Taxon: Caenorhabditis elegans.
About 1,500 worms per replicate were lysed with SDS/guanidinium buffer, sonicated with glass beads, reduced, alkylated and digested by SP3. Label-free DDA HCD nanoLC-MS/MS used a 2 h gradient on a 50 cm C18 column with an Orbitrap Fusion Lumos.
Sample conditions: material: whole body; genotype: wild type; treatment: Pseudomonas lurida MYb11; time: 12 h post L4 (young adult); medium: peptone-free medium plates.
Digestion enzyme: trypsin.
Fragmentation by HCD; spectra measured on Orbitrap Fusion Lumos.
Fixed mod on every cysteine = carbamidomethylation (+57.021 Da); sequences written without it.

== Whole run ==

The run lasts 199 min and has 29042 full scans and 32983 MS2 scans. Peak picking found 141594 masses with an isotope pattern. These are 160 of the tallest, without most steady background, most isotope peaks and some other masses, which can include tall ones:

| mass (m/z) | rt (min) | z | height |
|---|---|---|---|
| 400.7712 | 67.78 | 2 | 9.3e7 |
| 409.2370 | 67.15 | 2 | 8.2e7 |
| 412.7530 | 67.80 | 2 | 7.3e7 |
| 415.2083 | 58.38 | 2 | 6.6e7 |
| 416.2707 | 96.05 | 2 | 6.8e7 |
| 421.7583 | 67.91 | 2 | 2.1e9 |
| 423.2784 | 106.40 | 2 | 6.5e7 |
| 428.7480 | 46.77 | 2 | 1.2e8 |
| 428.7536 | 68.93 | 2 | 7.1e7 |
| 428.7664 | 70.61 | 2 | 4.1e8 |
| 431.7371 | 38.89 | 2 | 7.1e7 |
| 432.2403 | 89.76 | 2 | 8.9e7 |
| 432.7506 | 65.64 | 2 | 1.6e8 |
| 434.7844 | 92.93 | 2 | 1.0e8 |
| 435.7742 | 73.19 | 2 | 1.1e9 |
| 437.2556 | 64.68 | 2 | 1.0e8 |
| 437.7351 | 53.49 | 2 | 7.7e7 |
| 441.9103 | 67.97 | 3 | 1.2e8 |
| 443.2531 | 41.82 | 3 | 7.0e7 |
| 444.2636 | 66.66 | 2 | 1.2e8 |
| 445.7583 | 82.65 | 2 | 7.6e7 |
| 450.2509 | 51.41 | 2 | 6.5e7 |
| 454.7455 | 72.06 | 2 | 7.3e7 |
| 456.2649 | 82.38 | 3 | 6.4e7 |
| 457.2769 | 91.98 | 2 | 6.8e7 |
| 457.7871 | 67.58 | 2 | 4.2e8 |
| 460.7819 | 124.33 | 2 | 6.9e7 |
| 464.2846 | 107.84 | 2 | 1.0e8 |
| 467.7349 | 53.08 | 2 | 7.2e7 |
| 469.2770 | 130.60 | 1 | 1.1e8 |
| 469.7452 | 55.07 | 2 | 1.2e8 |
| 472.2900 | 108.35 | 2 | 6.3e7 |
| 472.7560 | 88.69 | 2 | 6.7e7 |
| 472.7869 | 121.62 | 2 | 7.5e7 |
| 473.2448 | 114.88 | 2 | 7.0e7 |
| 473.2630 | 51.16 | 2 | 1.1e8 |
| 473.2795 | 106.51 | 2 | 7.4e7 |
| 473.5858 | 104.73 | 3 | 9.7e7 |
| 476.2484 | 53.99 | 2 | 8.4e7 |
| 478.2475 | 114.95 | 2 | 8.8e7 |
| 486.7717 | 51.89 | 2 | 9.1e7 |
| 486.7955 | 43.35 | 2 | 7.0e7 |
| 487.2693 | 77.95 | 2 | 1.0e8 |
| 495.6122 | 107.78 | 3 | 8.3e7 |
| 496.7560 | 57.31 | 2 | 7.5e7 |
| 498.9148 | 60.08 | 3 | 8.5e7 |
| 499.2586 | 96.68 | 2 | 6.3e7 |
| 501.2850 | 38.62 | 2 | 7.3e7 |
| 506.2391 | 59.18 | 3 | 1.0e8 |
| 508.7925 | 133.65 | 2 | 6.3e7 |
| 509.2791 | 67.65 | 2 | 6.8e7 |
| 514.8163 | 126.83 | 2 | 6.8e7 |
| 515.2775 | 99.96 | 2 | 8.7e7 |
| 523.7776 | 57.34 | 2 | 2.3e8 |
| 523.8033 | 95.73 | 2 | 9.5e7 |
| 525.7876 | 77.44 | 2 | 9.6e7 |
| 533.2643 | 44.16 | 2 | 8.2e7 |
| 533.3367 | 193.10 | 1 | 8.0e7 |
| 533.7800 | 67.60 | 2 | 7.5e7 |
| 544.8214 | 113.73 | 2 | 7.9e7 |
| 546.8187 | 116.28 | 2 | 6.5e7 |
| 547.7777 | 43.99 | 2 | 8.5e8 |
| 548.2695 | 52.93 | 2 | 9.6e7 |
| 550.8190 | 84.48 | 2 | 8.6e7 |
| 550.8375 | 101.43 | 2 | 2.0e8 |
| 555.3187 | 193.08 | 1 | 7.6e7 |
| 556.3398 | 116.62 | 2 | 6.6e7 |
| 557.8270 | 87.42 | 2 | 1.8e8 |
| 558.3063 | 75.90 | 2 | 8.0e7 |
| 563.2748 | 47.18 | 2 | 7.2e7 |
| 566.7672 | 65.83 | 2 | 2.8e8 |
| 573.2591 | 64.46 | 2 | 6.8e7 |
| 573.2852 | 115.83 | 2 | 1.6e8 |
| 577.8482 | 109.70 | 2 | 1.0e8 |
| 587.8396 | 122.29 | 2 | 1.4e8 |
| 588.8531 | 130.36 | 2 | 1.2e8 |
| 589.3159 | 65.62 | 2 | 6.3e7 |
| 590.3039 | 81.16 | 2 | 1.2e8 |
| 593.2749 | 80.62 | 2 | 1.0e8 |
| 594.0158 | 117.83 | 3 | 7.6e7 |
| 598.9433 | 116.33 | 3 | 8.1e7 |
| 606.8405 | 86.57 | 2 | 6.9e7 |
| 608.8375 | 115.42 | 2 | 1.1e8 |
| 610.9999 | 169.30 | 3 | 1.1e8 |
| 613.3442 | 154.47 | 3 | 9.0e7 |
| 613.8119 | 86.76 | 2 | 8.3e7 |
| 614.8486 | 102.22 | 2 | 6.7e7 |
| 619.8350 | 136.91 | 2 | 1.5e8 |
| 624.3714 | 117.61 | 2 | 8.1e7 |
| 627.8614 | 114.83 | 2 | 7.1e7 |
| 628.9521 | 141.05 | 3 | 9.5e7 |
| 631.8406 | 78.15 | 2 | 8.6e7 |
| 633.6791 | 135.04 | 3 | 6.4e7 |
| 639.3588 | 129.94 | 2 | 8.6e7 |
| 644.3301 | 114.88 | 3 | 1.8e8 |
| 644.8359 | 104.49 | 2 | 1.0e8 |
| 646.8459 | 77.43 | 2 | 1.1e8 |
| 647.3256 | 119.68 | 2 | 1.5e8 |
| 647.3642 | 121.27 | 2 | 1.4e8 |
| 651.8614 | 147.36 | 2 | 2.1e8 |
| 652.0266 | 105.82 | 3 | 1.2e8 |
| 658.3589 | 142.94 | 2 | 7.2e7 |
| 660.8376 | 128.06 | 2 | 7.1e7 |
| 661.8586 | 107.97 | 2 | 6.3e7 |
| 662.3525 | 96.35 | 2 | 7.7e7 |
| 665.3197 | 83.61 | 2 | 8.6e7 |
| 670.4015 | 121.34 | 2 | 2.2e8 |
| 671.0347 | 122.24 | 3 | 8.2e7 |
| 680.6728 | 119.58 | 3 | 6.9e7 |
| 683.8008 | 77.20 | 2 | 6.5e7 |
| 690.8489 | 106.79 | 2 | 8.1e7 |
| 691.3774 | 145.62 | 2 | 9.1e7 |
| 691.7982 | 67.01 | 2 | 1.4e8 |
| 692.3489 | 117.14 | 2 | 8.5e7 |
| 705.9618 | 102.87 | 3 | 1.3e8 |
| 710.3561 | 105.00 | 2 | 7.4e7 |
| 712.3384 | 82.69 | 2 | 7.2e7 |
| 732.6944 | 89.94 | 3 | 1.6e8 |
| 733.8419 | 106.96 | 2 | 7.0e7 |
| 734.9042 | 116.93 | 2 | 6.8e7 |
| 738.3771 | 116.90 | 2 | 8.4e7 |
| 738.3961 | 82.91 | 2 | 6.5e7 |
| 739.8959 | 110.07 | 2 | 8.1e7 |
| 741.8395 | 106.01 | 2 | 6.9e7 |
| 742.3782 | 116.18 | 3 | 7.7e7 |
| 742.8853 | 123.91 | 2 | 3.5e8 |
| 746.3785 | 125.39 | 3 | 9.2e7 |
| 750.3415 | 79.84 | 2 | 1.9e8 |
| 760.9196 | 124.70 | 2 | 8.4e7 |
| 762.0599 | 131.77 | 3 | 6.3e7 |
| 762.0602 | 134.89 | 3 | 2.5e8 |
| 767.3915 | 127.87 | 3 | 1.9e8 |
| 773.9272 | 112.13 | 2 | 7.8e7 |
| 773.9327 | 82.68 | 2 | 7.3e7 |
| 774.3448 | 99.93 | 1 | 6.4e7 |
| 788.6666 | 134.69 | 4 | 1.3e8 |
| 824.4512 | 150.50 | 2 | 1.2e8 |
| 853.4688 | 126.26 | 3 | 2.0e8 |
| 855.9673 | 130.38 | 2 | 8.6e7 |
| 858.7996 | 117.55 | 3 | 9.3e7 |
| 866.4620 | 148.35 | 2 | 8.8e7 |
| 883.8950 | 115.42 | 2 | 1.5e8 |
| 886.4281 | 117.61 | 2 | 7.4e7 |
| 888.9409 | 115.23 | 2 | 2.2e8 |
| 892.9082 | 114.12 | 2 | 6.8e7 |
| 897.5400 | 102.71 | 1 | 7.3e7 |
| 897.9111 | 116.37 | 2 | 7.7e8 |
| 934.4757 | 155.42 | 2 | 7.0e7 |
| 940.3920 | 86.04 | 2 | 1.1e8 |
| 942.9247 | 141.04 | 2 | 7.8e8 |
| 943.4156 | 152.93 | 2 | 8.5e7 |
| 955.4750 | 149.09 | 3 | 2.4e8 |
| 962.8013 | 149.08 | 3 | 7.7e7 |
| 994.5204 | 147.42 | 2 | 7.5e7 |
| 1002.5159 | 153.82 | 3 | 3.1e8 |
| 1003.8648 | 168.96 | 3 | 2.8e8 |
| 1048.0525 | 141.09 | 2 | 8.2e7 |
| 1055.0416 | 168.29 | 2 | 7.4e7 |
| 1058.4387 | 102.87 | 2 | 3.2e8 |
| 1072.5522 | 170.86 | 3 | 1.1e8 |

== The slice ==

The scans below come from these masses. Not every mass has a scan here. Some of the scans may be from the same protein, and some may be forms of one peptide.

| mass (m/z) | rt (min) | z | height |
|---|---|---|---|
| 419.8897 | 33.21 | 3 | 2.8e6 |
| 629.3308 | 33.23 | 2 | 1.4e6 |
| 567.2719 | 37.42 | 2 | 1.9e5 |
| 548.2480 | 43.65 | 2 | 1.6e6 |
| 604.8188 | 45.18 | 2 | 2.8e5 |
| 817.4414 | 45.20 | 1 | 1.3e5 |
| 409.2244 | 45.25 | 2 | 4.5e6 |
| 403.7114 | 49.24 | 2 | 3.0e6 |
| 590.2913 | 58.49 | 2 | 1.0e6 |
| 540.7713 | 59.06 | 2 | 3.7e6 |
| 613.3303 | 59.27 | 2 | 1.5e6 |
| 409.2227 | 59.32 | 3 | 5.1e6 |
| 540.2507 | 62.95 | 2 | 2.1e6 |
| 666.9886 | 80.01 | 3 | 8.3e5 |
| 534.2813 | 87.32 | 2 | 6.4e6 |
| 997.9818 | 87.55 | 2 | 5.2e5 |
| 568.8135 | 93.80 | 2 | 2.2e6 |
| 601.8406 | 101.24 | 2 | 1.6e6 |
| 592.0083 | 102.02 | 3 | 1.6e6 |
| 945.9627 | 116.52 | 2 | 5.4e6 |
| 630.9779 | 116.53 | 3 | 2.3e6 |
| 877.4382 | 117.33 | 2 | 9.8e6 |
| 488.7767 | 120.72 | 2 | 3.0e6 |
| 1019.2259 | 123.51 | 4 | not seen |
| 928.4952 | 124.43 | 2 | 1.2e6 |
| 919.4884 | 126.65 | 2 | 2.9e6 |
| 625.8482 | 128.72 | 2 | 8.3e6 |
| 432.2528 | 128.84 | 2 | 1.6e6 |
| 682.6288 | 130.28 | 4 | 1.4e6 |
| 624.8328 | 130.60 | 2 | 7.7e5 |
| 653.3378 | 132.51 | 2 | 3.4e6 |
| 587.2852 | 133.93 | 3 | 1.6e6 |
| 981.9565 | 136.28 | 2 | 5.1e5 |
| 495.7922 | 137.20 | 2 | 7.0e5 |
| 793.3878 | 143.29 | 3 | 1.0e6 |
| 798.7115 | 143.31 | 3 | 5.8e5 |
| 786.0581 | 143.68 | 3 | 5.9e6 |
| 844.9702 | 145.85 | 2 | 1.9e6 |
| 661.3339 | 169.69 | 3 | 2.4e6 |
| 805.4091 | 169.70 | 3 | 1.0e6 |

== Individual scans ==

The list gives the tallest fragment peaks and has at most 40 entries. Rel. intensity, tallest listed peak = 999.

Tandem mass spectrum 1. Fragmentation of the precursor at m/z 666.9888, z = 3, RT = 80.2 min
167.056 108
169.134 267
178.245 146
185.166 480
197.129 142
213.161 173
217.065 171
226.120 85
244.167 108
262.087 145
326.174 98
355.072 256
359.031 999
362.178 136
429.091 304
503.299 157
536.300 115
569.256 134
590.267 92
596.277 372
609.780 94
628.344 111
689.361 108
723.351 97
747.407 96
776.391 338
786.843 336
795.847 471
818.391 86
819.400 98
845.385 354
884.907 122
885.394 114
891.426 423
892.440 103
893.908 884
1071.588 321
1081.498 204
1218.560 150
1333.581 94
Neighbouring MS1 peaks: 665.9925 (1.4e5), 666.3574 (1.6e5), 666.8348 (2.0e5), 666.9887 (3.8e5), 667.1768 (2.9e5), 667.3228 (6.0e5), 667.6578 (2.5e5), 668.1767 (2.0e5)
Matched peaks: 503.299 y4, 689.361 y6 +GE, 776.391 y7 +S, 891.426 y8 +D, 1081.498 y9 +W(+3.99), 1218.560 y10 +H, 609.780 y10²⁺, 1333.581 y11 +D, 795.847 y13²⁺ +EQ, 845.385 y14²⁺ +V, 893.908 y15²⁺ +P, 596.277 y15³⁺, 213.161 b2 +LV, 786.843 y13-H2O²⁺, 884.907 y15-H2O²⁺, 885.394 y15-NH3²⁺, 185.166 a2, 169.134 internal VP-CO, 197.129 internal VP, 326.174 internal PVE, 569.256 internal PVEQD
Best match: LVPVEQDHW(+3.99)DSGEVQTR 0.90
Source protein: Intermediate filament protein ifb-2 (ifb-2, Q19286)

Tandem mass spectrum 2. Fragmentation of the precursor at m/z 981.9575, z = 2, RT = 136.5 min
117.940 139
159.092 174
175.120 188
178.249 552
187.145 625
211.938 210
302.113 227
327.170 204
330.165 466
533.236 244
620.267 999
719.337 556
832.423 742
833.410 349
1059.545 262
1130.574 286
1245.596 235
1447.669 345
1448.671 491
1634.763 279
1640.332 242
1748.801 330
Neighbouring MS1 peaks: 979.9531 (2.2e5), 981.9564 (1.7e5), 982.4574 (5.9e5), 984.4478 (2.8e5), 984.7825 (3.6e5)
Matched peaks: 175.120 y1 +R, 533.236 y5, 620.267 y6 +S, 719.337 y7 +V, 832.423 y8 +L, 1059.545 y10 +NL, 1130.574 y11 +A, 1245.596 y12 +D, 1447.669 y14 +SD, 1748.801 y16 +DW, 330.165 b3 +TID, 187.145 a2, 302.113 internal DW, 159.092 imm(W), 1448.671 y14 13C
Best match: TIDWSDDANLLVSGGEDR 0.99
Source protein: Periodic tryptophan protein 2 homolog (F55F8.3, P91341)

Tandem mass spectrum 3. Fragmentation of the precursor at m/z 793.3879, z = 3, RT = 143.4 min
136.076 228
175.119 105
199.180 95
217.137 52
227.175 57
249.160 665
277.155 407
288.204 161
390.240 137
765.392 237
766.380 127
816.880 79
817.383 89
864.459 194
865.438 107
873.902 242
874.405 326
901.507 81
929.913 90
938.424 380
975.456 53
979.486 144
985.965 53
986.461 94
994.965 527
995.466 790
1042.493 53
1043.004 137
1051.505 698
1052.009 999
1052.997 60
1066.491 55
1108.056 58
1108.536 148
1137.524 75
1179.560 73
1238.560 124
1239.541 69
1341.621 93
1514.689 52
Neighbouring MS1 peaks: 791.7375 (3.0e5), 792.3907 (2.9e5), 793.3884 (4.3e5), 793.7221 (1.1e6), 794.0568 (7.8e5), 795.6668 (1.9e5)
Matched peaks: nothing assigned
Best match: no peptide assigned

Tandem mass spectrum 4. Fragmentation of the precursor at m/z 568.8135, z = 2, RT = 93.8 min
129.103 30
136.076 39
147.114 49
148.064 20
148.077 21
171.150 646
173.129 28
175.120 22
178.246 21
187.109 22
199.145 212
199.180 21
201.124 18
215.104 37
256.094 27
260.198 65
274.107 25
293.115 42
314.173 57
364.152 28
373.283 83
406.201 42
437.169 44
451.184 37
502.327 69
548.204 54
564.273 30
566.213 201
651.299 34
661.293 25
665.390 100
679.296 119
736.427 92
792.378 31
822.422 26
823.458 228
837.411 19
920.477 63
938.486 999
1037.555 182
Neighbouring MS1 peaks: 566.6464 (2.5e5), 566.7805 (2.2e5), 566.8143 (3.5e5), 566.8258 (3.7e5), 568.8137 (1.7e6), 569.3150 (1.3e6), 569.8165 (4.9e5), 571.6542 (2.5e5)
Matched peaks: 147.114 y1 +K, 260.198 y2 +I, 373.283 y3 +I, 502.327 y4 +E, 665.390 y5 +Y, 736.427 y6 +A, 823.458 y7 +S, 938.486 y8 +D, 1037.555 y9 +V, 199.145 b2 +VV, 314.173 b3 +D, 129.103 y1-H2O, 920.477 y8-H2O, 171.150 a2, 187.109 internal VD-CO, 215.104 internal VD, 256.094 internal DSA-H2O, 274.107 internal DSA, 293.115 internal YE, 364.152 internal AYE, 406.201 internal YEI, 437.169 internal DSAY, 451.184 internal SAYE, 136.076 imm(Y)
Best match: VVDSAYEIIK 0.99
Source protein: L-lactate dehydrogenase (ldh-1, Q27888)

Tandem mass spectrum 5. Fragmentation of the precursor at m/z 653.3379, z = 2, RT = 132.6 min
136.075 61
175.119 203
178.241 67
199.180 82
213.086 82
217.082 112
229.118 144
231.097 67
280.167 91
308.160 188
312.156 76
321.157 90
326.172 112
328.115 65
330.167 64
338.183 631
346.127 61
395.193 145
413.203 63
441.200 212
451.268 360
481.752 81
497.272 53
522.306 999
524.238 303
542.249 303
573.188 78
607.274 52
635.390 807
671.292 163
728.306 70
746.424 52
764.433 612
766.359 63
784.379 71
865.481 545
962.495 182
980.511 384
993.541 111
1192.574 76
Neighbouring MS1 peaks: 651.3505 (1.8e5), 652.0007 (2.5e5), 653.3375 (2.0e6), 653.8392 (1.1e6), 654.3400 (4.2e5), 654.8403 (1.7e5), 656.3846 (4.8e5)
Matched peaks: 175.119 y1 +R, 338.183 y2 +Y, 451.268 y3 +I, 522.306 y4 +A, 635.390 y5 +I, 764.433 y6 +E, 865.481 y7 +T, 980.511 y8 +D, 213.086 b2 +(-17.03)-QT, 326.172 b3 +L, 441.200 b4 +D, 542.249 b5 +T, 671.292 b6 +E, 784.379 b7 +I, 321.157 y2-NH3, 746.424 y6-H2O, 962.495 y8-H2O, 481.752 y8-H2O²⁺, 308.160 b3-H2O, 524.238 b5-H2O, 766.359 b7-H2O, 413.203 a4, 217.082 internal DT, 229.118 internal LD, 231.097 internal TE, 312.156 internal TLD-H2O, 328.115 internal DTE-H2O, 330.167 internal TLD, 346.127 internal DTE, 136.075 imm(Y)
Best match: (-17.03)-QTLDTEIAIYR 0.99
Source protein: Intermediate filament protein ifb-2 (ifb-2, Q19286)

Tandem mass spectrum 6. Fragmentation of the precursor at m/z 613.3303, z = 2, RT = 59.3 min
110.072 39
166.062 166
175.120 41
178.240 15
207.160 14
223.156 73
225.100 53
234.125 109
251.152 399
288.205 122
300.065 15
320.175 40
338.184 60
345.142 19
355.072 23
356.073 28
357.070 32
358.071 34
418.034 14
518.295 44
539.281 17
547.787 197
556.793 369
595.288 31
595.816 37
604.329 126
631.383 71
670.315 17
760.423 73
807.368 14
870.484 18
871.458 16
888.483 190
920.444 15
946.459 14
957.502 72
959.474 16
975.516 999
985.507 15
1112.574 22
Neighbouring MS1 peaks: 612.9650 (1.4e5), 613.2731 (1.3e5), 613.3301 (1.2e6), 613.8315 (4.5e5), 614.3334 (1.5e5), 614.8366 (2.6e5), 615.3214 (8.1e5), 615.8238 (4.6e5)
Matched peaks: 175.120 y1 +R, 288.205 y2 +L, 518.295 y4 +TE, 631.383 y5 +I, 760.423 y6 +E, 888.483 y7 +Q, 975.516 y8 +S, 1112.574 y9 +H, 556.793 y9²⁺, 251.152 b2 +IH, 338.184 b3 +S, 595.288 b5 +QE, 871.458 y7-NH3, 957.502 y8-H2O, 547.787 y9-H2O²⁺, 320.175 b3-H2O, 920.444 b8-H2O, 223.156 a2, 604.329 prec-H2O²⁺, 225.100 internal HS, 345.142 internal SQE, 110.072 imm(H)
Best match: IHSQEITELR 0.99
Source protein: Intermediate filament protein ifb-2 (ifb-2, Q19286)

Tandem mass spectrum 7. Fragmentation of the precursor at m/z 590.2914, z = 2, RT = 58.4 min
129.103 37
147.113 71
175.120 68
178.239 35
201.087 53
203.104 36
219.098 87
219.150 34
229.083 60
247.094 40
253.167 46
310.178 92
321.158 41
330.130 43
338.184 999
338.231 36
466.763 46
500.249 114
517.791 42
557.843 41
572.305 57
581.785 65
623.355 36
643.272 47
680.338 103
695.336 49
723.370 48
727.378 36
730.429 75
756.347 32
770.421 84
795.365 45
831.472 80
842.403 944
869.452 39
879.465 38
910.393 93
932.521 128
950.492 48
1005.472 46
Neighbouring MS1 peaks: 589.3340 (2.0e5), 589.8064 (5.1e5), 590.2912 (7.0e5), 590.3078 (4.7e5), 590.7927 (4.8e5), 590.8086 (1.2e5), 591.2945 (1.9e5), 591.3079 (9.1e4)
Matched peaks: 175.120 y1 +R, 338.184 y2 +Y, 680.338 y5 +LND, 795.365 y6 +D, 910.393 y7 +D, 500.249 b4, 727.378 b6 +LN, 842.403 b7 +D, 1005.472 b8 +Y, 321.158 y2-NH3, 253.167 b2-NH3, 581.785 prec-NH3²⁺
Best match: LRDDLNDYR 0.99
Source protein: Intermediate filament protein ifb-2 (ifb-2, Q19286)

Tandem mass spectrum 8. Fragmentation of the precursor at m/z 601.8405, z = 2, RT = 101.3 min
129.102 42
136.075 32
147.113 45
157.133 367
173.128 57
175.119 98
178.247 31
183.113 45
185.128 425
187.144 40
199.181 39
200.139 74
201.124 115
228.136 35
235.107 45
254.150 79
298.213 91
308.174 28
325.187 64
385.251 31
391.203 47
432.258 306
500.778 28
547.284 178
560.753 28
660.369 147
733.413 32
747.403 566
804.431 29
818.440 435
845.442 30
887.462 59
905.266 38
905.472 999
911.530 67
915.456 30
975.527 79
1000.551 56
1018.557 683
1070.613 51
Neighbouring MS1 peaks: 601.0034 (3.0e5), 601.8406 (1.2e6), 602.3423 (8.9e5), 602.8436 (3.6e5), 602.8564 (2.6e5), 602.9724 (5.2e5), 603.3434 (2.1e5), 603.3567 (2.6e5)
Matched peaks: 175.119 y1 +R, 432.258 y4 +GTV, 547.284 y5 +D, 660.369 y6 +L, 747.403 y7 +S, 818.440 y8 +A, 905.472 y9 +S, 1018.557 y10 +L, 185.128 b2 +AI, 298.213 b3 +L, 887.462 y9-H2O, 1000.551 y10-H2O, 500.778 y10-H2O²⁺, 157.133 a2, 173.128 internal LS-CO, 183.113 internal LS-H2O, 201.124 internal LS
Best match: AILSASLDGTVR 0.99
Source protein: Periodic tryptophan protein 2 homolog (F55F8.3, P91341)

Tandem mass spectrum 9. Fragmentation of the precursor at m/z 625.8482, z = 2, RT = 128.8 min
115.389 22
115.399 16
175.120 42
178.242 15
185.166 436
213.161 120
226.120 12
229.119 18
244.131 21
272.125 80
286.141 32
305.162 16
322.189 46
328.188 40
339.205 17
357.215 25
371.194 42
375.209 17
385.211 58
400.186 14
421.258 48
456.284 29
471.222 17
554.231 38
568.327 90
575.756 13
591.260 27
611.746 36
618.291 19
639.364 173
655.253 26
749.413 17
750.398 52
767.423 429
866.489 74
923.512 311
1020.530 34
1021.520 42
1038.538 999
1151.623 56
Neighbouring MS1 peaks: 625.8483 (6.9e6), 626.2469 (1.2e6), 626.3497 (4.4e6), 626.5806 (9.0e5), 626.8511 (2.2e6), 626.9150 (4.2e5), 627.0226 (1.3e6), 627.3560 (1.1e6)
Matched peaks: 175.120 y1 +R, 322.189 y2 +F, 421.258 y3 +V, 568.327 y4 +F, 639.364 y5 +A, 767.423 y6 +Q, 866.489 y7 +V, 923.512 y8 +G, 1038.538 y9 +D, 1151.623 y10 +I, 213.161 b2 +VI, 328.188 b3 +D, 385.211 b4 +G, 305.162 y2-NH3, 750.398 y6-NH3, 1020.530 y9-H2O, 1021.520 y9-NH3, 185.166 a2, 357.215 a4, 229.119 internal ID, 272.125 internal DGV, 286.141 internal IDG, 400.186 internal DGVQ
Best match: VIDGVQAFVFR 0.99
Source protein: Intermediate filament protein ifb-2 (ifb-2, Q19286)

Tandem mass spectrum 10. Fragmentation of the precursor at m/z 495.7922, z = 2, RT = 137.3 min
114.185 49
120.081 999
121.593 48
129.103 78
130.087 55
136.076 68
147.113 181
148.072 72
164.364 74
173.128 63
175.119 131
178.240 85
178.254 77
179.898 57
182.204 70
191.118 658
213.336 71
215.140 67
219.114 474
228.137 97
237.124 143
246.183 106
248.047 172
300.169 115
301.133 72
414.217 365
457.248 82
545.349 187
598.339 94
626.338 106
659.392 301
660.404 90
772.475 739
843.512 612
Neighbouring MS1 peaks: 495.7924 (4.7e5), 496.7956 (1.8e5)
Matched peaks: 147.113 y1 +K, 246.183 y2 +V, 545.349 y4 +WL, 659.392 y5 +N, 772.475 y6 +L, 843.512 y7 +A, 219.114 b2 +FA, 129.103 y1-H2O, 130.087 y1-NH3, 191.118 a2, 228.137 internal LN, 300.169 internal WL, 301.133 internal NW, 414.217 internal LNW, 120.081 imm(F)
Best match: FALNWLVK 0.99
Source protein: Periodic tryptophan protein 2 homolog (F55F8.3, P91341)

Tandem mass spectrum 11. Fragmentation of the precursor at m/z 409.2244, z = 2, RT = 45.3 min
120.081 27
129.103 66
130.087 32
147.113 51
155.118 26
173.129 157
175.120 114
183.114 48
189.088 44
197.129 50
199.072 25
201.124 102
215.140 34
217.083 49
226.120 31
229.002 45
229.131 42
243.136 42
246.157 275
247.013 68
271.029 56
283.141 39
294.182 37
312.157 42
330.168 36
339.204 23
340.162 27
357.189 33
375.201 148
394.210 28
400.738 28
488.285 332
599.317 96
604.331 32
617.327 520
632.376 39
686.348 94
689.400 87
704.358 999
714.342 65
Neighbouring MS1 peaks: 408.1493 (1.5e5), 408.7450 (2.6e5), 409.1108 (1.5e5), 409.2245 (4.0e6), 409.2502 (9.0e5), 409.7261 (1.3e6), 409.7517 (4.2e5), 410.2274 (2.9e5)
Matched peaks: 175.120 y1 +R, 246.157 y2 +A, 375.201 y3 +E, 488.285 y4 +L, 617.327 y5 +E, 704.358 y6 +S, 201.124 b2 +LS, 330.168 b3 +E, 229.131 y2-NH3, 357.189 y3-H2O, 599.317 y5-H2O, 686.348 y6-H2O, 183.114 b2-H2O, 312.157 b3-H2O, 173.129 a2, 189.088 internal SE-CO, 199.072 internal SE-H2O, 215.140 internal EL-CO, 217.083 internal SE, 243.136 internal EL
Best match: LSELEAR 0.99
Source protein: Intermediate filament protein ifb-2 (ifb-2, Q19286)

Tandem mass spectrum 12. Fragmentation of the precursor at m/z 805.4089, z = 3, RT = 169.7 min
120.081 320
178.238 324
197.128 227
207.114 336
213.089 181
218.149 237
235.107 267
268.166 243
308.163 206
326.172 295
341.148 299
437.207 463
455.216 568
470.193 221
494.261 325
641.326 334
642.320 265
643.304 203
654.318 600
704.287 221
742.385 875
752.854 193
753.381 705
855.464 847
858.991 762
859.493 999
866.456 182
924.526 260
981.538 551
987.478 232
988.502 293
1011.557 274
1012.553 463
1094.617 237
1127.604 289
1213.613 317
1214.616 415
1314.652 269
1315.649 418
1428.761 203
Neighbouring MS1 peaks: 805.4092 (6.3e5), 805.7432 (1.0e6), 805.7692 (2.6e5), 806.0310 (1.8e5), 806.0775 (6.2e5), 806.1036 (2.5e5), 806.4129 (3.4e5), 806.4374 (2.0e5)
Matched peaks: 218.149 y2 +AK, 494.261 y4 +FE, 641.326 y5 +F, 742.385 y6 +T, 855.464 y7 +I, 1011.557 y9 +GV, 1213.613 y11 +SD, 1314.652 y12 +T, 235.107 b2 +FS, 704.287 b7, 987.478 b10 +IAV, 207.114 a2, 341.148 internal PAGD, 120.081 imm(F), 1214.616 y11 13C, 1315.649 y12 13C
Best match: FSPAGDEIAVLTSDGVITFFEAK 0.99
Source protein: Periodic tryptophan protein 2 homolog (F55F8.3, P91341)

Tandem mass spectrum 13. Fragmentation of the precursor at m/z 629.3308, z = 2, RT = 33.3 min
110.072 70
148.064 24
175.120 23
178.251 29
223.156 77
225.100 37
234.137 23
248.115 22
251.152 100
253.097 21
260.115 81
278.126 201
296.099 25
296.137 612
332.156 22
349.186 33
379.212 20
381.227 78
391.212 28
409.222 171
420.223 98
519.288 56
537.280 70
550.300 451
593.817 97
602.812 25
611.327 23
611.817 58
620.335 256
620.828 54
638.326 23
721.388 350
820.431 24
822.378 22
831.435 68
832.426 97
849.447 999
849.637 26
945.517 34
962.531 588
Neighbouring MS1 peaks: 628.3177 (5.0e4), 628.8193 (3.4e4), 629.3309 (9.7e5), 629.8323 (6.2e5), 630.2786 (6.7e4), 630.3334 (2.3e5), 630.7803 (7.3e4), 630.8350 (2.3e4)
Matched peaks: 175.120 y1 +R, 349.186 y3 +SS, 420.223 y4 +A, 519.288 y5 +V, 620.335 y6 +T, 721.388 y7 +T, 849.447 y8 +Q, 962.531 y9 +I, 550.300 y10²⁺ +H, 593.817 y11²⁺ +S, 296.137 b3 +ASH, 409.222 b4 +I, 537.280 b5 +Q, 638.326 b6 +T, 332.156 y3-NH3, 831.435 y8-H2O, 832.426 y8-NH3, 278.126 b3-H2O, 391.212 b4-H2O, 820.431 b8-H2O, 381.227 a4, 620.828 prec-NH3²⁺, 223.156 internal HI-CO, 225.100 internal SH, 251.152 internal HI, 379.212 internal HIQ, 110.072 imm(H)
Best match: ASHIQTTVASSR 0.99
Source protein: Intermediate filament protein ifb-2 (ifb-2, Q19286)

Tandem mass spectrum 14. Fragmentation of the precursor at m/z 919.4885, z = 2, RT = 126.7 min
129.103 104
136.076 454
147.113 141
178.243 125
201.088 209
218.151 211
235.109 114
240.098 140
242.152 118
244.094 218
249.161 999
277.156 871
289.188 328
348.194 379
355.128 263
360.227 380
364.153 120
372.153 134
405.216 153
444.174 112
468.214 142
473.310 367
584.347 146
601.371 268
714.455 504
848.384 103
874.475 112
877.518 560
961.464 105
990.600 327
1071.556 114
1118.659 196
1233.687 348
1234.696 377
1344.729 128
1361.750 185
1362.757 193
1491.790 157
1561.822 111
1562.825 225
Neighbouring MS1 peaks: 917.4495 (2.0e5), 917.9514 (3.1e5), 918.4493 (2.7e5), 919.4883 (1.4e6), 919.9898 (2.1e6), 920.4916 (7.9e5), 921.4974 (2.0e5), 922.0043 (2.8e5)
Matched peaks: 147.113 y1 +K, 218.151 y2 +A, 289.188 y3 +A, 360.227 y4 +A, 473.310 y5 +L, 601.371 y6 +Q, 714.455 y7 +L, 877.518 y8 +Y, 990.600 y9 +L, 1118.659 y10 +Q, 1233.687 y11 +D, 1361.750 y12 +Q, 1561.822 y14 +AE, 277.156 b2 +LY, 348.194 b3 +A, 848.384 b7, 961.464 b8 +L, 129.103 y1-H2O, 584.347 y6-NH3, 1344.729 y12-NH3, 249.161 a2, 201.088 internal AE, 235.109 internal YA, 242.152 internal QL, 244.094 internal QD, 364.153 internal YAE, 372.153 internal QDQ, 405.216 internal QLY, 444.174 internal AEQD, 136.076 imm(Y), 1234.696 y11 13C, 1362.757 y12 13C
Best match: LYAEQDQLYLQLAAAK 0.99
Source protein: Intermediate filament protein ifb-2 (ifb-2, Q19286)

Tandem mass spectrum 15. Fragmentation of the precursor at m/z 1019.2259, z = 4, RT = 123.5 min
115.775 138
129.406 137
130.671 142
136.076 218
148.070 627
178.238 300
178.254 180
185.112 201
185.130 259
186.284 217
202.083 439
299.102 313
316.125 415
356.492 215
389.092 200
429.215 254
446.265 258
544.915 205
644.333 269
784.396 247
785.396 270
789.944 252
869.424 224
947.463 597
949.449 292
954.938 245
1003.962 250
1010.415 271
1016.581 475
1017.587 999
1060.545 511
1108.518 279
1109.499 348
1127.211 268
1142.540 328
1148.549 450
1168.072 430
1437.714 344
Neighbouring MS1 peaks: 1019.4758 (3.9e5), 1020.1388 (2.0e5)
Matched peaks: 446.265 y4, 784.396 y7 +NSH, 947.463 y8 +Y, 1060.545 y9 +L, 1437.714 y12 +ETF, 202.083 b2 +NS, 316.125 b4 +GG, 429.215 b5 +I, 299.102 b4-NH3, 136.076 imm(Y), 785.396 y7 13C
Best match: NSGGINSPPDSIVM(+15.99)ESHPSWGQGGQVETFLYNSHGIEK as its M+2 isotope 0.45
Source protein: Intermediate filament protein ifb-2 (ifb-2, Q19286), if the peptide is right

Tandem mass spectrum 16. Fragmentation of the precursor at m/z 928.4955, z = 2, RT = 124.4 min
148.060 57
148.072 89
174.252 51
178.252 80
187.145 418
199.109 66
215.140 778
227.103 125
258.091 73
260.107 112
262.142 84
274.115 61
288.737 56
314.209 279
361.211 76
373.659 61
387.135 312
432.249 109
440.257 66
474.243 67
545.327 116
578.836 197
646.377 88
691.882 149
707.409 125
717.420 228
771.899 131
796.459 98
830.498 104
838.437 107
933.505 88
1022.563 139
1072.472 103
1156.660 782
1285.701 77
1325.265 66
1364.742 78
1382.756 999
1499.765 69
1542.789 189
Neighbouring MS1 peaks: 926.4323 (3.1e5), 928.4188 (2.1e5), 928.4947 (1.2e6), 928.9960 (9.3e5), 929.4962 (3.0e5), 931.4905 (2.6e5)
Matched peaks: 262.142 y2 +DK, 361.211 y3 +V, 432.249 y4 +A, 545.327 y5 +L, 646.377 y6 +T, 717.420 y7 +A, 830.498 y8 +L, 1156.660 y11 +PTQ, 578.836 y11²⁺, 1285.701 y12 +E, 1382.756 y13 +P, 691.882 y13²⁺, 1542.789 y14 +C, 771.899 y14²⁺, 215.140 b2 +TL, 314.209 b3 +V, 474.243 b4 +C, 1364.742 y13-H2O, 187.145 a2, 199.109 internal PT, 227.103 internal PE, 258.091 internal CP, 260.107 internal VC, 387.135 internal CPE
Best match: TLVCPEPTQLATLAVDK 0.99
Source protein: Periodic tryptophan protein 2 homolog (F55F8.3, P91341)

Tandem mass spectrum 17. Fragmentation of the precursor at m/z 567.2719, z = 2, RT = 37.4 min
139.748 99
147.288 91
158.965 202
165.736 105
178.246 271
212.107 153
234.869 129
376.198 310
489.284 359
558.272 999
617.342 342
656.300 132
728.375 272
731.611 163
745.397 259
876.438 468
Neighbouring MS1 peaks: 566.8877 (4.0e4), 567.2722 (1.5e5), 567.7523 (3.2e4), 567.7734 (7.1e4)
Matched peaks: 376.198 y3 +NSR, 489.284 y4 +L, 617.342 y5 +Q, 745.397 y6 +Q, 876.438 y7 +M, 728.375 y6-NH3, 558.272 prec-H2O²⁺
Best match: QEMQQLNSR 0.99
Source protein: Intermediate filament protein ifb-2 (ifb-2, Q19286)

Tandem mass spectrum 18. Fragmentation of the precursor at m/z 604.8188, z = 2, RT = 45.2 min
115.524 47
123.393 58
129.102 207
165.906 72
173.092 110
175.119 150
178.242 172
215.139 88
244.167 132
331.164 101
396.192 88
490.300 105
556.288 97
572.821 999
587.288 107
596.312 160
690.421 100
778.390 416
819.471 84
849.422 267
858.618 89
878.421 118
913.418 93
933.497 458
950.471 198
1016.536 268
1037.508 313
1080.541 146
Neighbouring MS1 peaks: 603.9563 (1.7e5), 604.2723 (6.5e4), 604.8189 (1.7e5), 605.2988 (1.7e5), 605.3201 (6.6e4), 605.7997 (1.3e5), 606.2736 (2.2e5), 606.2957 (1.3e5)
Matched peaks: 175.119 y1 +R, 490.300 y4 +TTL, 690.421 y6 +SI, 819.471 y7 +E, 933.497 y8 +N, 1080.541 y9 +M(+15.99), 1016.536 y9-CH4SO, 572.821 prec-CH4SO²⁺, 596.312 prec-NH3²⁺
Best match: KM(+15.99)NESITTLR 0.99
Source protein: Intermediate filament protein ifb-2 (ifb-2, Q19286)

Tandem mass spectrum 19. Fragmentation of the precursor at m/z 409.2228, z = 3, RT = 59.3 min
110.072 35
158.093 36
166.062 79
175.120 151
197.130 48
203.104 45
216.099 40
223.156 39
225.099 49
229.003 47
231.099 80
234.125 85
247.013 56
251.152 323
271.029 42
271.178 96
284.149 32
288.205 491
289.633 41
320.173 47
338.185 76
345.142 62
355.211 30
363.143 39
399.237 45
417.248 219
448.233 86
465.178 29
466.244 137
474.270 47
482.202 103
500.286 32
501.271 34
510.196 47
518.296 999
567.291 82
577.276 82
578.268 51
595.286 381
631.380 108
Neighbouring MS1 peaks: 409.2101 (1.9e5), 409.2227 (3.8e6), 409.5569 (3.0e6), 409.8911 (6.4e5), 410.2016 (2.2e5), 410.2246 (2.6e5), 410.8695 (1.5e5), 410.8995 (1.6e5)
Same neutral mass as scan 6, in a different charge state and at about the same time. Shared peaks include that scan's b2, b3, b5, y1, y2, y4 and y5.
Matched peaks: 175.120 y1 +R, 288.205 y2 +L, 417.248 y3 +E, 518.296 y4 +T, 631.380 y5 +I, 251.152 b2 +IH, 338.185 b3 +S, 466.244 b4 +Q, 595.286 b5 +E, 158.093 y1-NH3, 271.178 y2-NH3, 399.237 y3-H2O, 500.286 y4-H2O, 501.271 y4-NH3, 320.173 b3-H2O, 448.233 b4-H2O, 577.276 b5-H2O, 289.633 b5-NH3²⁺, 223.156 a2, 567.291 a5, 203.104 internal TE-CO, 216.099 internal SQ, 225.099 internal HS, 231.099 internal TE, 345.142 internal SQE, 482.202 internal HSQE, 110.072 imm(H)
Best match: IHSQEITELR 0.99
Source protein: Intermediate filament protein ifb-2 (ifb-2, Q19286)

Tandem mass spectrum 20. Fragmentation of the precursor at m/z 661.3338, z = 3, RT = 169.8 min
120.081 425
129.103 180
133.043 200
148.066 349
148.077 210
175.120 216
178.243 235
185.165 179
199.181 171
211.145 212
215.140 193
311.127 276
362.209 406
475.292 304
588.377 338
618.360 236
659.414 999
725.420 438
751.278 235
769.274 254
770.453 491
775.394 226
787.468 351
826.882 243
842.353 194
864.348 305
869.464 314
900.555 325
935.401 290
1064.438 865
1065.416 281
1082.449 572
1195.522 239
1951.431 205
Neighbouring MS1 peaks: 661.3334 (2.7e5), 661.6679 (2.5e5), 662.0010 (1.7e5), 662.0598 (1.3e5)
Matched peaks: 362.209 y3 +NTK, 475.292 y4 +L, 588.377 y5 +L, 659.414 y6 +A, 787.468 y7 +Q, 900.555 y8 +L, 618.360 y11²⁺ +IAE(+21.98), 725.420 y13²⁺ +TL, 869.464 y15²⁺ +CQ, 1082.449 b9, 1195.522 b10 +L, 129.103 y1-H2O, 770.453 y7-NH3, 1064.438 b9-H2O, 1065.416 b9-NH3, 215.140 internal TL, 133.043 imm(C(cam))
Best match: EDCQTLIAELQALLNTK and a sodium ion in place of a proton (+21.982 Da), position not fixed by the fragments 0.90
Source protein: Intermediate filament protein ifb-2 (ifb-2, Q19286)

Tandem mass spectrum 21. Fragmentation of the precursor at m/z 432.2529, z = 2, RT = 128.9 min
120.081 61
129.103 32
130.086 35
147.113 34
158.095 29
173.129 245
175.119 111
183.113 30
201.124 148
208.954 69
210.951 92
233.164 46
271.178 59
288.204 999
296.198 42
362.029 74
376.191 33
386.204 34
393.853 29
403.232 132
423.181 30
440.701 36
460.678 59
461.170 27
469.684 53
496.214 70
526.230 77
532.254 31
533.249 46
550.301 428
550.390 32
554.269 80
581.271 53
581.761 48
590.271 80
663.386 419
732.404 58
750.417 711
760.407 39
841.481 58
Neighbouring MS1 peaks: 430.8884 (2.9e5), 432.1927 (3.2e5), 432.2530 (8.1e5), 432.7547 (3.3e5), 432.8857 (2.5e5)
Matched peaks: 175.119 y1 +R, 288.204 y2 +L, 403.232 y3 +D, 550.301 y4 +F, 663.386 y5 +I, 750.417 y6 +S, 201.124 b2 +LS, 158.095 y1-NH3, 271.178 y2-NH3, 386.204 y3-NH3, 732.404 y6-H2O, 183.113 b2-H2O, 296.198 b3-H2O, 173.129 a2, 376.191 internal IFD, 120.081 imm(F)
Best match: LSIFDLR 0.99
Source protein: Periodic tryptophan protein 2 homolog (F55F8.3, P91341)

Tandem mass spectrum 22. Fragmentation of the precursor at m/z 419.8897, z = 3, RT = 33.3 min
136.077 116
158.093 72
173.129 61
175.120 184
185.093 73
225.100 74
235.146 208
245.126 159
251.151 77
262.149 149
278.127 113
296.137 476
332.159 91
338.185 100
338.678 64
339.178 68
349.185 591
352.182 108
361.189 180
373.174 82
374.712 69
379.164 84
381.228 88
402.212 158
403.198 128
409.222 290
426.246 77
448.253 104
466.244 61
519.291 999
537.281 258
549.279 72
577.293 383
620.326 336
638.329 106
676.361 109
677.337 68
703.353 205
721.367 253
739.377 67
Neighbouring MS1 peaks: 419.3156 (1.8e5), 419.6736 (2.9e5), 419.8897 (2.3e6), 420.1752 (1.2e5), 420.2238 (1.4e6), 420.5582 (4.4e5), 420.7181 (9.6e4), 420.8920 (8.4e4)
The same neutral mass as scan 13, at another charge and at about the same time. Shared peaks include scan 13's b3, b4, b5, b6, y1, y3 and y5.
Matched peaks: 175.120 y1 +R, 349.185 y3 +SS, 519.291 y5 +VA, 296.137 b3 +ASH, 409.222 b4 +I, 537.281 b5 +Q, 638.329 b6 +T, 739.377 b7 +T, 158.093 y1-NH3, 245.126 y2-NH3, 332.159 y3-NH3, 402.212 y4-H2O, 403.198 y4-NH3, 278.127 b3-H2O, 721.367 b7-H2O, 361.189 b7-H2O²⁺, 381.228 a4, 225.100 internal SH, 251.151 internal HI, 338.185 internal SHI, 466.244 internal SHIQ
Best match: ASHIQTTVASSR 0.99
Source protein: Intermediate filament protein ifb-2 (ifb-2, Q19286)

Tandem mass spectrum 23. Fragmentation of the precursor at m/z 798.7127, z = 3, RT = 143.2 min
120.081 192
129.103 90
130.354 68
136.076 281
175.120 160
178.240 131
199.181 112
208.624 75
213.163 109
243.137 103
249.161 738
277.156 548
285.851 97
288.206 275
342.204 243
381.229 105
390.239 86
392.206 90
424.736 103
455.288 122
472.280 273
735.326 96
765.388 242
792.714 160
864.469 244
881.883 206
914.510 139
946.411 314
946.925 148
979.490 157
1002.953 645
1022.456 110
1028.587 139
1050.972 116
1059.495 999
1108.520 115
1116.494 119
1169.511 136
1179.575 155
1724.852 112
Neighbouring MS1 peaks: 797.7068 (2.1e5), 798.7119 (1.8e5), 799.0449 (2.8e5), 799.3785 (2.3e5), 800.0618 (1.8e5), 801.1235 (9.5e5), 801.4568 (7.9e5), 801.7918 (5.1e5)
Matched peaks: 175.120 y1 +R, 288.206 y2 +I, 765.388 y6, 864.469 y7 +V, 979.490 y8 +D, 1108.520 y9 +E, 1179.575 y10 +A, 946.411 y17²⁺, 1002.953 y18²⁺ +L, 1059.495 y19²⁺ +I, 277.156 b2 +YI, 390.239 b3 +I, 1116.494 b10, 1050.972 y19-NH3²⁺, 249.161 a2, 792.714 prec-H2O³⁺, 243.137 internal EI, 120.081 imm(F), 136.076 imm(Y)
Best match: YIILENTSGSVAEDVSNFEIR plus a potassium ion in place of a proton (+37.956 Da), site not determined 0.90
Source protein: Intermediate filament protein ifb-2 (ifb-2, Q19286)

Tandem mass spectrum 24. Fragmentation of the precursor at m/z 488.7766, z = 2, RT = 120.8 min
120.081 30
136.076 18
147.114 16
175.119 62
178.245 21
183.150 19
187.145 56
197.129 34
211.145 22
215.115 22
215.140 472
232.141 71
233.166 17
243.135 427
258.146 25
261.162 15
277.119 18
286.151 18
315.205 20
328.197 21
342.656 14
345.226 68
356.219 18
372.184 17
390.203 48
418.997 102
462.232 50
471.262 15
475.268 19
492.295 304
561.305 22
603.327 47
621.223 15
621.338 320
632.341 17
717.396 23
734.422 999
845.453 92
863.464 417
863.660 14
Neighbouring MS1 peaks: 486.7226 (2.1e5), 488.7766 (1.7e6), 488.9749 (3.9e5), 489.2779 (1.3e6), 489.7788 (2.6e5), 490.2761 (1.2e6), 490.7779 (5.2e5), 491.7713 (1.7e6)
Matched peaks: 175.119 y1 +R, 232.141 y2 +G, 345.226 y3 +L, 492.295 y4 +F, 621.338 y5 +E, 734.422 y6 +L, 863.464 y7 +E, 243.135 b2 +IE, 356.219 b3 +L, 215.115 y2-NH3, 328.197 y3-NH3, 475.268 y4-NH3, 603.327 y5-H2O, 717.396 y6-NH3, 845.453 y7-H2O, 215.140 a2, 233.166 internal FL-CO, 261.162 internal FL, 277.119 internal EF, 390.203 internal LEF, 120.081 imm(F)
Best match: IELEFLGR 0.99
Source protein: Intermediate filament protein ifb-2 (ifb-2, Q19286)

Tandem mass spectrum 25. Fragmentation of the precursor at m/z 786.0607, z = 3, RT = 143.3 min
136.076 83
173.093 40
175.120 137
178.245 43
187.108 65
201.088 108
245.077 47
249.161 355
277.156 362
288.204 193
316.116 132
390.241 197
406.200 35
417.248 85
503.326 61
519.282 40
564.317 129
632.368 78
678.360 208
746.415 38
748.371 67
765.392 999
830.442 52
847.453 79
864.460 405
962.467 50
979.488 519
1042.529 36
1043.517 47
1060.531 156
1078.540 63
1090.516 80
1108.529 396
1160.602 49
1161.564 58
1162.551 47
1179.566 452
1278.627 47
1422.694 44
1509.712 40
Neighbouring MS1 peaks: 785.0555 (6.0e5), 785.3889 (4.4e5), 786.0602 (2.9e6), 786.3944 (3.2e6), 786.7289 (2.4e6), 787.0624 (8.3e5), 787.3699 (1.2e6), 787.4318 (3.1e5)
Compared with scan 23, this peptide measures about 37.96 Da lighter. Shared peaks include that scan's b3, y1, y2, y6, y7, y8, y9 and y10. Moved by the same mass: that scan's b10 to 1078.540.
Matched peaks: 175.120 y1 +R, 288.204 y2 +I, 417.248 y3 +E, 564.317 y4 +F, 678.360 y5 +N, 765.392 y6 +S, 864.460 y7 +V, 979.488 y8 +D, 1108.529 y9 +E, 1179.566 y10 +A, 1278.627 y11 +V, 1422.694 y13 +GS, 1509.712 y14 +S, 277.156 b2 +YI, 390.241 b3 +I, 503.326 b4 +L, 632.368 b5 +E, 746.415 b6 +N, 847.453 b7 +T, 1078.540 b10 +SGS, 748.371 y6-NH3, 962.467 y8-NH3, 1090.516 y9-H2O, 1161.564 y10-H2O, 1162.551 y10-NH3, 1060.531 b10-H2O, 249.161 a2, 173.093 internal AE-CO, 187.108 internal SV, 201.088 internal AE, 245.077 internal ED, 316.116 internal AED, 136.076 imm(Y)
Best match: YIILENTSGSVAEDVSNFEIR 0.99
Source protein: Intermediate filament protein ifb-2 (ifb-2, Q19286)

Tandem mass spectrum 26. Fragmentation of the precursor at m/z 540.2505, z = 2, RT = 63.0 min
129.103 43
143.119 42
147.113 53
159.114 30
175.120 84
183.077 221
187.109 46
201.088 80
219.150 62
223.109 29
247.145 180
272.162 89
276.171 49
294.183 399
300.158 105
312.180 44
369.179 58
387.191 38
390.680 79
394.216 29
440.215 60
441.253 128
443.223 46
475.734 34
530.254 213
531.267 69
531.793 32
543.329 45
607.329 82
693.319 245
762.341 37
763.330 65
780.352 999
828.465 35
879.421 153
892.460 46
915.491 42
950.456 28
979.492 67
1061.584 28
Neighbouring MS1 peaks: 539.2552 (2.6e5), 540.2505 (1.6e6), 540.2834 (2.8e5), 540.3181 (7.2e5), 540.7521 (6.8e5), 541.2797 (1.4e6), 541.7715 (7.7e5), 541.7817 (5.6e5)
Matched peaks: 175.120 y1 +R, 312.180 y2 +H, 443.223 y3 +M, 530.254 y4 +S, 693.319 y5 +Y, 780.352 y6 +S, 390.680 y6²⁺, 879.421 y7 +V, 440.215 y7²⁺, 950.456 y8 +A, 475.734 y8²⁺, 201.088 b2 +(+42.01)-SA, 300.158 b3 +V, 387.191 b4 +S, 762.341 y6-H2O, 763.330 y6-NH3, 183.077 b2-H2O, 369.179 b4-H2O, 272.162 a3, 159.114 internal VS-CO, 187.109 internal VS
Best match: (+42.01)-SAVSYSMHR 0.99
Source protein: Intermediate filament protein ifb-2 (ifb-2, Q19286)

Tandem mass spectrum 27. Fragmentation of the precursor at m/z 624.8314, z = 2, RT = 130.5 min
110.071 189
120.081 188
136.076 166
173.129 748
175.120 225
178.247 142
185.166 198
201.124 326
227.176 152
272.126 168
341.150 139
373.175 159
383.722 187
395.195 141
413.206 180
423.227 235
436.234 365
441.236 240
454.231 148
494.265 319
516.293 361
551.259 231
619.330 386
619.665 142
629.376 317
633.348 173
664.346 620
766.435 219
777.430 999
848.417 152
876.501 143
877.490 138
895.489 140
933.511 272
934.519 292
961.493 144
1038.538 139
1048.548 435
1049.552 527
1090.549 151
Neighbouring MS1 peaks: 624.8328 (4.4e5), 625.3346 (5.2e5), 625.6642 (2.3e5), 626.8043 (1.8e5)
Matched peaks: 175.120 y1 +R, 436.234 y3 +FN, 551.259 y4 +D, 664.346 y5 +L, 777.430 y6 +I, 876.501 y7 +V, 933.511 y8 +G, 1048.548 y9 +D, 201.124 b2 +SL, 373.175 b4 +DG, 454.231 b5-H2O, 173.129 a2, 227.176 internal IL, 272.126 internal DGV, 120.081 imm(F), 934.519 y8 13C, 1049.552 y9 13C
Best match: SLDGVILDFNR 0.99
Source protein: Periodic tryptophan protein 2 homolog (F55F8.3, P91341)

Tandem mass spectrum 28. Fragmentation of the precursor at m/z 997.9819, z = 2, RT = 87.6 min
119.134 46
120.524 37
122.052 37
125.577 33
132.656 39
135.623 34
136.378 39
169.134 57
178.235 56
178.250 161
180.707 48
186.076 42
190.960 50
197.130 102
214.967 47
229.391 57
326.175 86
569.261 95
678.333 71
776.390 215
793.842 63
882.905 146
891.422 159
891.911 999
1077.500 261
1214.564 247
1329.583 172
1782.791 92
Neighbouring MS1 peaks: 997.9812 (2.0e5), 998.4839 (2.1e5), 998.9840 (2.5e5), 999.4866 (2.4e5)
Relative to scan 1, this peptide measures about 4.00 Da lighter. Shared peaks include scan 1's y7 and y8. Shifted by that mass, divided by the ion's charge: scan 1's y9 to 1077.500, y10 to 1214.564, y11 to 1329.583, y13²⁺ to 793.842, y15²⁺ to 891.911.
Matched peaks: 776.390 y7, 891.422 y8 +D, 1077.500 y9 +W, 1214.564 y10 +H, 1329.583 y11 +D, 793.842 y13²⁺ +EQ, 1782.791 y15 +PV, 891.911 y15²⁺, 882.905 y15-H2O²⁺, 169.134 internal VP-CO, 197.130 internal VP, 326.175 internal PVE, 569.261 internal PVEQD
Best match: LVPVEQDHWDSGEVQTR 0.90
Source protein: Intermediate filament protein ifb-2 (ifb-2, Q19286)

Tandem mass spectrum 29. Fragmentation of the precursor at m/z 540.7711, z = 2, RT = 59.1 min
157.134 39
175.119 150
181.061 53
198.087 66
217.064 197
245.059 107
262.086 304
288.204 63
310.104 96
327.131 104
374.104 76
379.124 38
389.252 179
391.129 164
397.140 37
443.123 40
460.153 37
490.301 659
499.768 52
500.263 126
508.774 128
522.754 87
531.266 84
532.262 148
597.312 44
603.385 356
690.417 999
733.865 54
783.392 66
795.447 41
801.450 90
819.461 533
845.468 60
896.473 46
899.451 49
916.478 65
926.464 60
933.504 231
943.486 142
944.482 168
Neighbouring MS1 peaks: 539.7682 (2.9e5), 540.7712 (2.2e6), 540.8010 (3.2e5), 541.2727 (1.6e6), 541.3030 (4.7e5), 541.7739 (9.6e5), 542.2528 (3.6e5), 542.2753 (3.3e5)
Compared with scan 18, this peptide measures about 128.10 Da lighter. Recurring here: scan 18's y1, y4, y6, y7 and y8.
Matched peaks: 175.119 y1 +R, 288.204 y2 +L, 389.252 y3 +T, 490.301 y4 +T, 603.385 y5 +I, 690.417 y6 +S, 819.461 y7 +E, 933.504 y8 +N, 262.086 b2 +M(+15.99)N, 391.129 b3 +E, 801.450 y7-H2O, 916.478 y8-NH3, 198.087 b2-CH4SO, 245.059 b2-NH3, 327.131 b3-CH4SO, 374.104 b3-NH3, 460.153 b4-H2O, 508.774 prec-CH4SO²⁺, 532.262 prec-NH3²⁺
Best match: M(+15.99)NESITTLR 0.99
Source protein: Intermediate filament protein ifb-2 (ifb-2, Q19286)

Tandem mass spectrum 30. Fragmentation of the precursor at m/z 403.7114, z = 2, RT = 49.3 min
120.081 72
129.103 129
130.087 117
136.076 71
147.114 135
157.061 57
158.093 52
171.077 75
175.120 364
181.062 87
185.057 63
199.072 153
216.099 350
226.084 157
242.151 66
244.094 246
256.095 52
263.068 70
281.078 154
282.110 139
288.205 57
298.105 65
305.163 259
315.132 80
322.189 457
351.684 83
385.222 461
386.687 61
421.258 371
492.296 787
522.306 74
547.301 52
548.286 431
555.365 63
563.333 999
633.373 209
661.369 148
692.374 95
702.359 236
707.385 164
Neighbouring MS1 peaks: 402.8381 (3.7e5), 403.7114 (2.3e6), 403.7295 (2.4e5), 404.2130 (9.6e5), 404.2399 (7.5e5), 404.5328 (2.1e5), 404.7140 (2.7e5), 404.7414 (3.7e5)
Matched peaks: 175.120 y1 +R, 322.189 y2 +F, 421.258 y3 +V, 492.296 y4 +A, 563.333 y5 +A, 692.374 y6 +E, 244.094 b2 +NE, 315.132 b3 +A, 158.093 y1-NH3, 305.163 y2-NH3, 226.084 b2-H2O, 298.105 b3-NH3, 216.099 a2, 242.151 internal AAV, 120.081 imm(F)
Best match: NEAAVFR 0.99
Source protein: Intermediate filament protein ifb-2 (ifb-2, Q19286)

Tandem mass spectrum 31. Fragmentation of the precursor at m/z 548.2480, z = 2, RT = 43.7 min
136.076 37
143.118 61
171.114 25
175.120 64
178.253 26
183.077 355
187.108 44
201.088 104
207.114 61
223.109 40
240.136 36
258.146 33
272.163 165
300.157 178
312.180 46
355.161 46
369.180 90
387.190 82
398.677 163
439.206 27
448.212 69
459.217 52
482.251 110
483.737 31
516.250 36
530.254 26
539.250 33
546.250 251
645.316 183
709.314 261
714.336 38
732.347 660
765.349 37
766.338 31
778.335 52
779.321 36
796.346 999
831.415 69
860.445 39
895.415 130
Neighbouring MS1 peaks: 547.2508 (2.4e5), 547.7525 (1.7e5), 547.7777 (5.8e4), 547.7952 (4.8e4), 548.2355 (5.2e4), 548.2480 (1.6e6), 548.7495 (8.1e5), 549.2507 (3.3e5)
Against scan 26, the neutral mass is about 16.00 Da heavier. Recurring here: that scan's b2, b3, b4, y1 and y2. Shifted by that mass, divided by the ion's charge: scan 26's y3 to 459.217, y4 to 546.250, y5 to 709.314, y6 to 796.346, y6²⁺ to 398.677.
Matched peaks: 175.120 y1 +R, 312.180 y2 +H, 459.217 y3 +M(+15.99), 546.250 y4 +S, 709.314 y5 +Y, 355.161 y5²⁺, 796.346 y6 +S, 398.677 y6²⁺, 895.415 y7 +V, 448.212 y7²⁺, 201.088 b2 +(+42.01)-SA, 300.157 b3 +V, 387.190 b4 +S, 482.251 y4-CH4SO, 645.316 y5-CH4SO, 732.347 y6-CH4SO, 778.335 y6-H2O, 779.321 y6-NH3, 831.415 y7-CH4SO, 439.206 y7-H2O²⁺, 183.077 b2-H2O, 369.180 b4-H2O, 272.163 a3, 516.250 prec-CH4SO²⁺, 539.250 prec-H2O²⁺, 143.118 internal AV-CO, 171.114 internal AV, 187.108 internal VS, 240.136 internal AVS-H2O, 258.146 internal AVS, 136.076 imm(Y)
Best match: (+42.01)-SAVSYSM(+15.99)HR 0.99
Source protein: Intermediate filament protein ifb-2 (ifb-2, Q19286)

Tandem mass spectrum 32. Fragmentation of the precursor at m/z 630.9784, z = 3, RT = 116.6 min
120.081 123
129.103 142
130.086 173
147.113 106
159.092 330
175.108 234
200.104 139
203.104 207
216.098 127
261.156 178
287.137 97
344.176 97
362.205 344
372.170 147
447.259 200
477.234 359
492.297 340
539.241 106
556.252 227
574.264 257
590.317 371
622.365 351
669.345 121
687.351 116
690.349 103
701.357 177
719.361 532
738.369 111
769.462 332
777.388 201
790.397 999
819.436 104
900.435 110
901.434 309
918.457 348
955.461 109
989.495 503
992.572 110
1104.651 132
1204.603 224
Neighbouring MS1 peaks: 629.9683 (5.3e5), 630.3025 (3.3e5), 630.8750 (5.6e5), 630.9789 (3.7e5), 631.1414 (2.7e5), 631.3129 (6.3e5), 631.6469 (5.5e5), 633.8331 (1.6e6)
Matched peaks: 147.113 y1 +K, 261.156 y2 +N, 362.205 y3 +T, 477.234 y4 +D, 590.317 y5 +L, 719.361 y6 +E, 790.397 y7 +A, 918.457 y8 +Q, 989.495 y9 +A, 203.104 b2 +TT, 574.264 b6, 687.351 b7 +I, 129.103 y1-H2O, 130.086 y1-NH3, 701.357 y6-H2O, 901.434 y8-NH3, 556.252 b6-H2O, 669.345 b7-H2O, 955.461 b10-H2O, 175.108 a2, 200.104 internal QA, 216.098 internal SQ, 287.137 internal SQA, 372.170 internal WGGA, 159.092 imm(W)
Best match: TTWGGAISQAQAELDTNK 0.99
Source protein: Intermediate filament protein ifb-2 (ifb-2, Q19286)

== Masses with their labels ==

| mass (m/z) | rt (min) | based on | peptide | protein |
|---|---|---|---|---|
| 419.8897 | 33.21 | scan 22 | ASHIQTTVASSR | ifb-2 |
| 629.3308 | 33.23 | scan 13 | ASHIQTTVASSR | ifb-2 |
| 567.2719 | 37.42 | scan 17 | QEMQQLNSR | ifb-2 |
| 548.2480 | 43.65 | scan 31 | (+42.01)-SAVSYSM(+15.99)HR | ifb-2 |
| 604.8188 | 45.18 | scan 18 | KM(+15.99)NESITTLR | ifb-2 |
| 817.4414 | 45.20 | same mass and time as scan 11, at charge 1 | LSELEAR | ifb-2 |
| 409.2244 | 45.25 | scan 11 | LSELEAR | ifb-2 |
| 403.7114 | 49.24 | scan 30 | NEAAVFR | ifb-2 |
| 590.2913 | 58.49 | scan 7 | LRDDLNDYR | ifb-2 |
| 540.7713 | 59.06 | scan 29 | M(+15.99)NESITTLR | ifb-2 |
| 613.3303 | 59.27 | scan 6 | IHSQEITELR | ifb-2 |
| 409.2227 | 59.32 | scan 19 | IHSQEITELR | ifb-2 |
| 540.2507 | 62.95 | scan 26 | (+42.01)-SAVSYSMHR | ifb-2 |
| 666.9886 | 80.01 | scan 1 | LVPVEQDHW(+3.99)DSGEVQTR | ifb-2 |
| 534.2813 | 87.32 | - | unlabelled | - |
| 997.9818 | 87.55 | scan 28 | LVPVEQDHWDSGEVQTR | ifb-2 |
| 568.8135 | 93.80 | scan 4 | VVDSAYEIIK | ldh-1 |
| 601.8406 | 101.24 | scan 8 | AILSASLDGTVR | F55F8.3 |
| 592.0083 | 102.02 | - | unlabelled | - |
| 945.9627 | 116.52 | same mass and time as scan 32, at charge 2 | TTWGGAISQAQAELDTNK | ifb-2 |
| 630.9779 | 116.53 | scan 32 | TTWGGAISQAQAELDTNK | ifb-2 |
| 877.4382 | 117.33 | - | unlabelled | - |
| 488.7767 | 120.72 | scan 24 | IELEFLGR | ifb-2 |
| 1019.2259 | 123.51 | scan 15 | NSGGINSPPDSIVM(+15.99)ESHPSWGQGGQVETFLYNSHGIEK as its M+2 isotope (only a guess) | ifb-2, if the peptide is right |
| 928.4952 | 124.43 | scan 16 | TLVCPEPTQLATLAVDK | F55F8.3 |
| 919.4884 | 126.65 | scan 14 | LYAEQDQLYLQLAAAK | ifb-2 |
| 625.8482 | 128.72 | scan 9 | VIDGVQAFVFR | ifb-2 |
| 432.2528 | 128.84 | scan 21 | LSIFDLR | F55F8.3 |
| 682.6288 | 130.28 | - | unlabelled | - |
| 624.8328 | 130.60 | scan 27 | SLDGVILDFNR | F55F8.3 |
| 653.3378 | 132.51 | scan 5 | (-17.03)-QTLDTEIAIYR | ifb-2 |
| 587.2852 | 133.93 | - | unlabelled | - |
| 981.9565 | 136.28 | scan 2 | TIDWSDDANLLVSGGEDR | F55F8.3 |
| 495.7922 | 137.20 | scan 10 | FALNWLVK | F55F8.3 |
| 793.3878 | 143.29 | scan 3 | unlabelled | - |
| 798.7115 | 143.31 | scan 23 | YIILENTSGSVAEDVSNFEIR with a potassium ion in place of a proton (+37.956 Da); the site is not settled | ifb-2 |
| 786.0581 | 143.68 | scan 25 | YIILENTSGSVAEDVSNFEIR | ifb-2 |
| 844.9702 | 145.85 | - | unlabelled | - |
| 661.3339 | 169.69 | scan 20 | EDCQTLIAELQALLNTK with a sodium ion in place of a proton (+21.982 Da); the site is not settled | ifb-2 |
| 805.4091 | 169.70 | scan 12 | FSPAGDEIAVLTSDGVITFFEAK | F55F8.3 |

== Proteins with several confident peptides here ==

- Scans 1, 5, 6, 7, 9, 11, 13, 14, 17, 18, 19, 20, 22, 23, 24, 25, 26, 28, 29, 30, 31 and 32: 17 peptides of Intermediate filament protein ifb-2 (ifb-2, Q19286). These scans cover residues 2-10, 41-49, 117-125, 140-157, 170-185, 207-224, 283-289, 295-304, 307-313, 351-378, 405-421, 443-463, 465-475 and 532-543 of its 543 residues. Scan 15 may belong here too.
- Scans 2, 8, 10, 12, 16, 21 and 27: 7 peptides of Periodic tryptophan protein 2 homolog (F55F8.3, P91341). These scans cover residues 37-43, 151-168, 416-427, 439-455, 534-556, 633-643 and 856-863 of its 910 residues.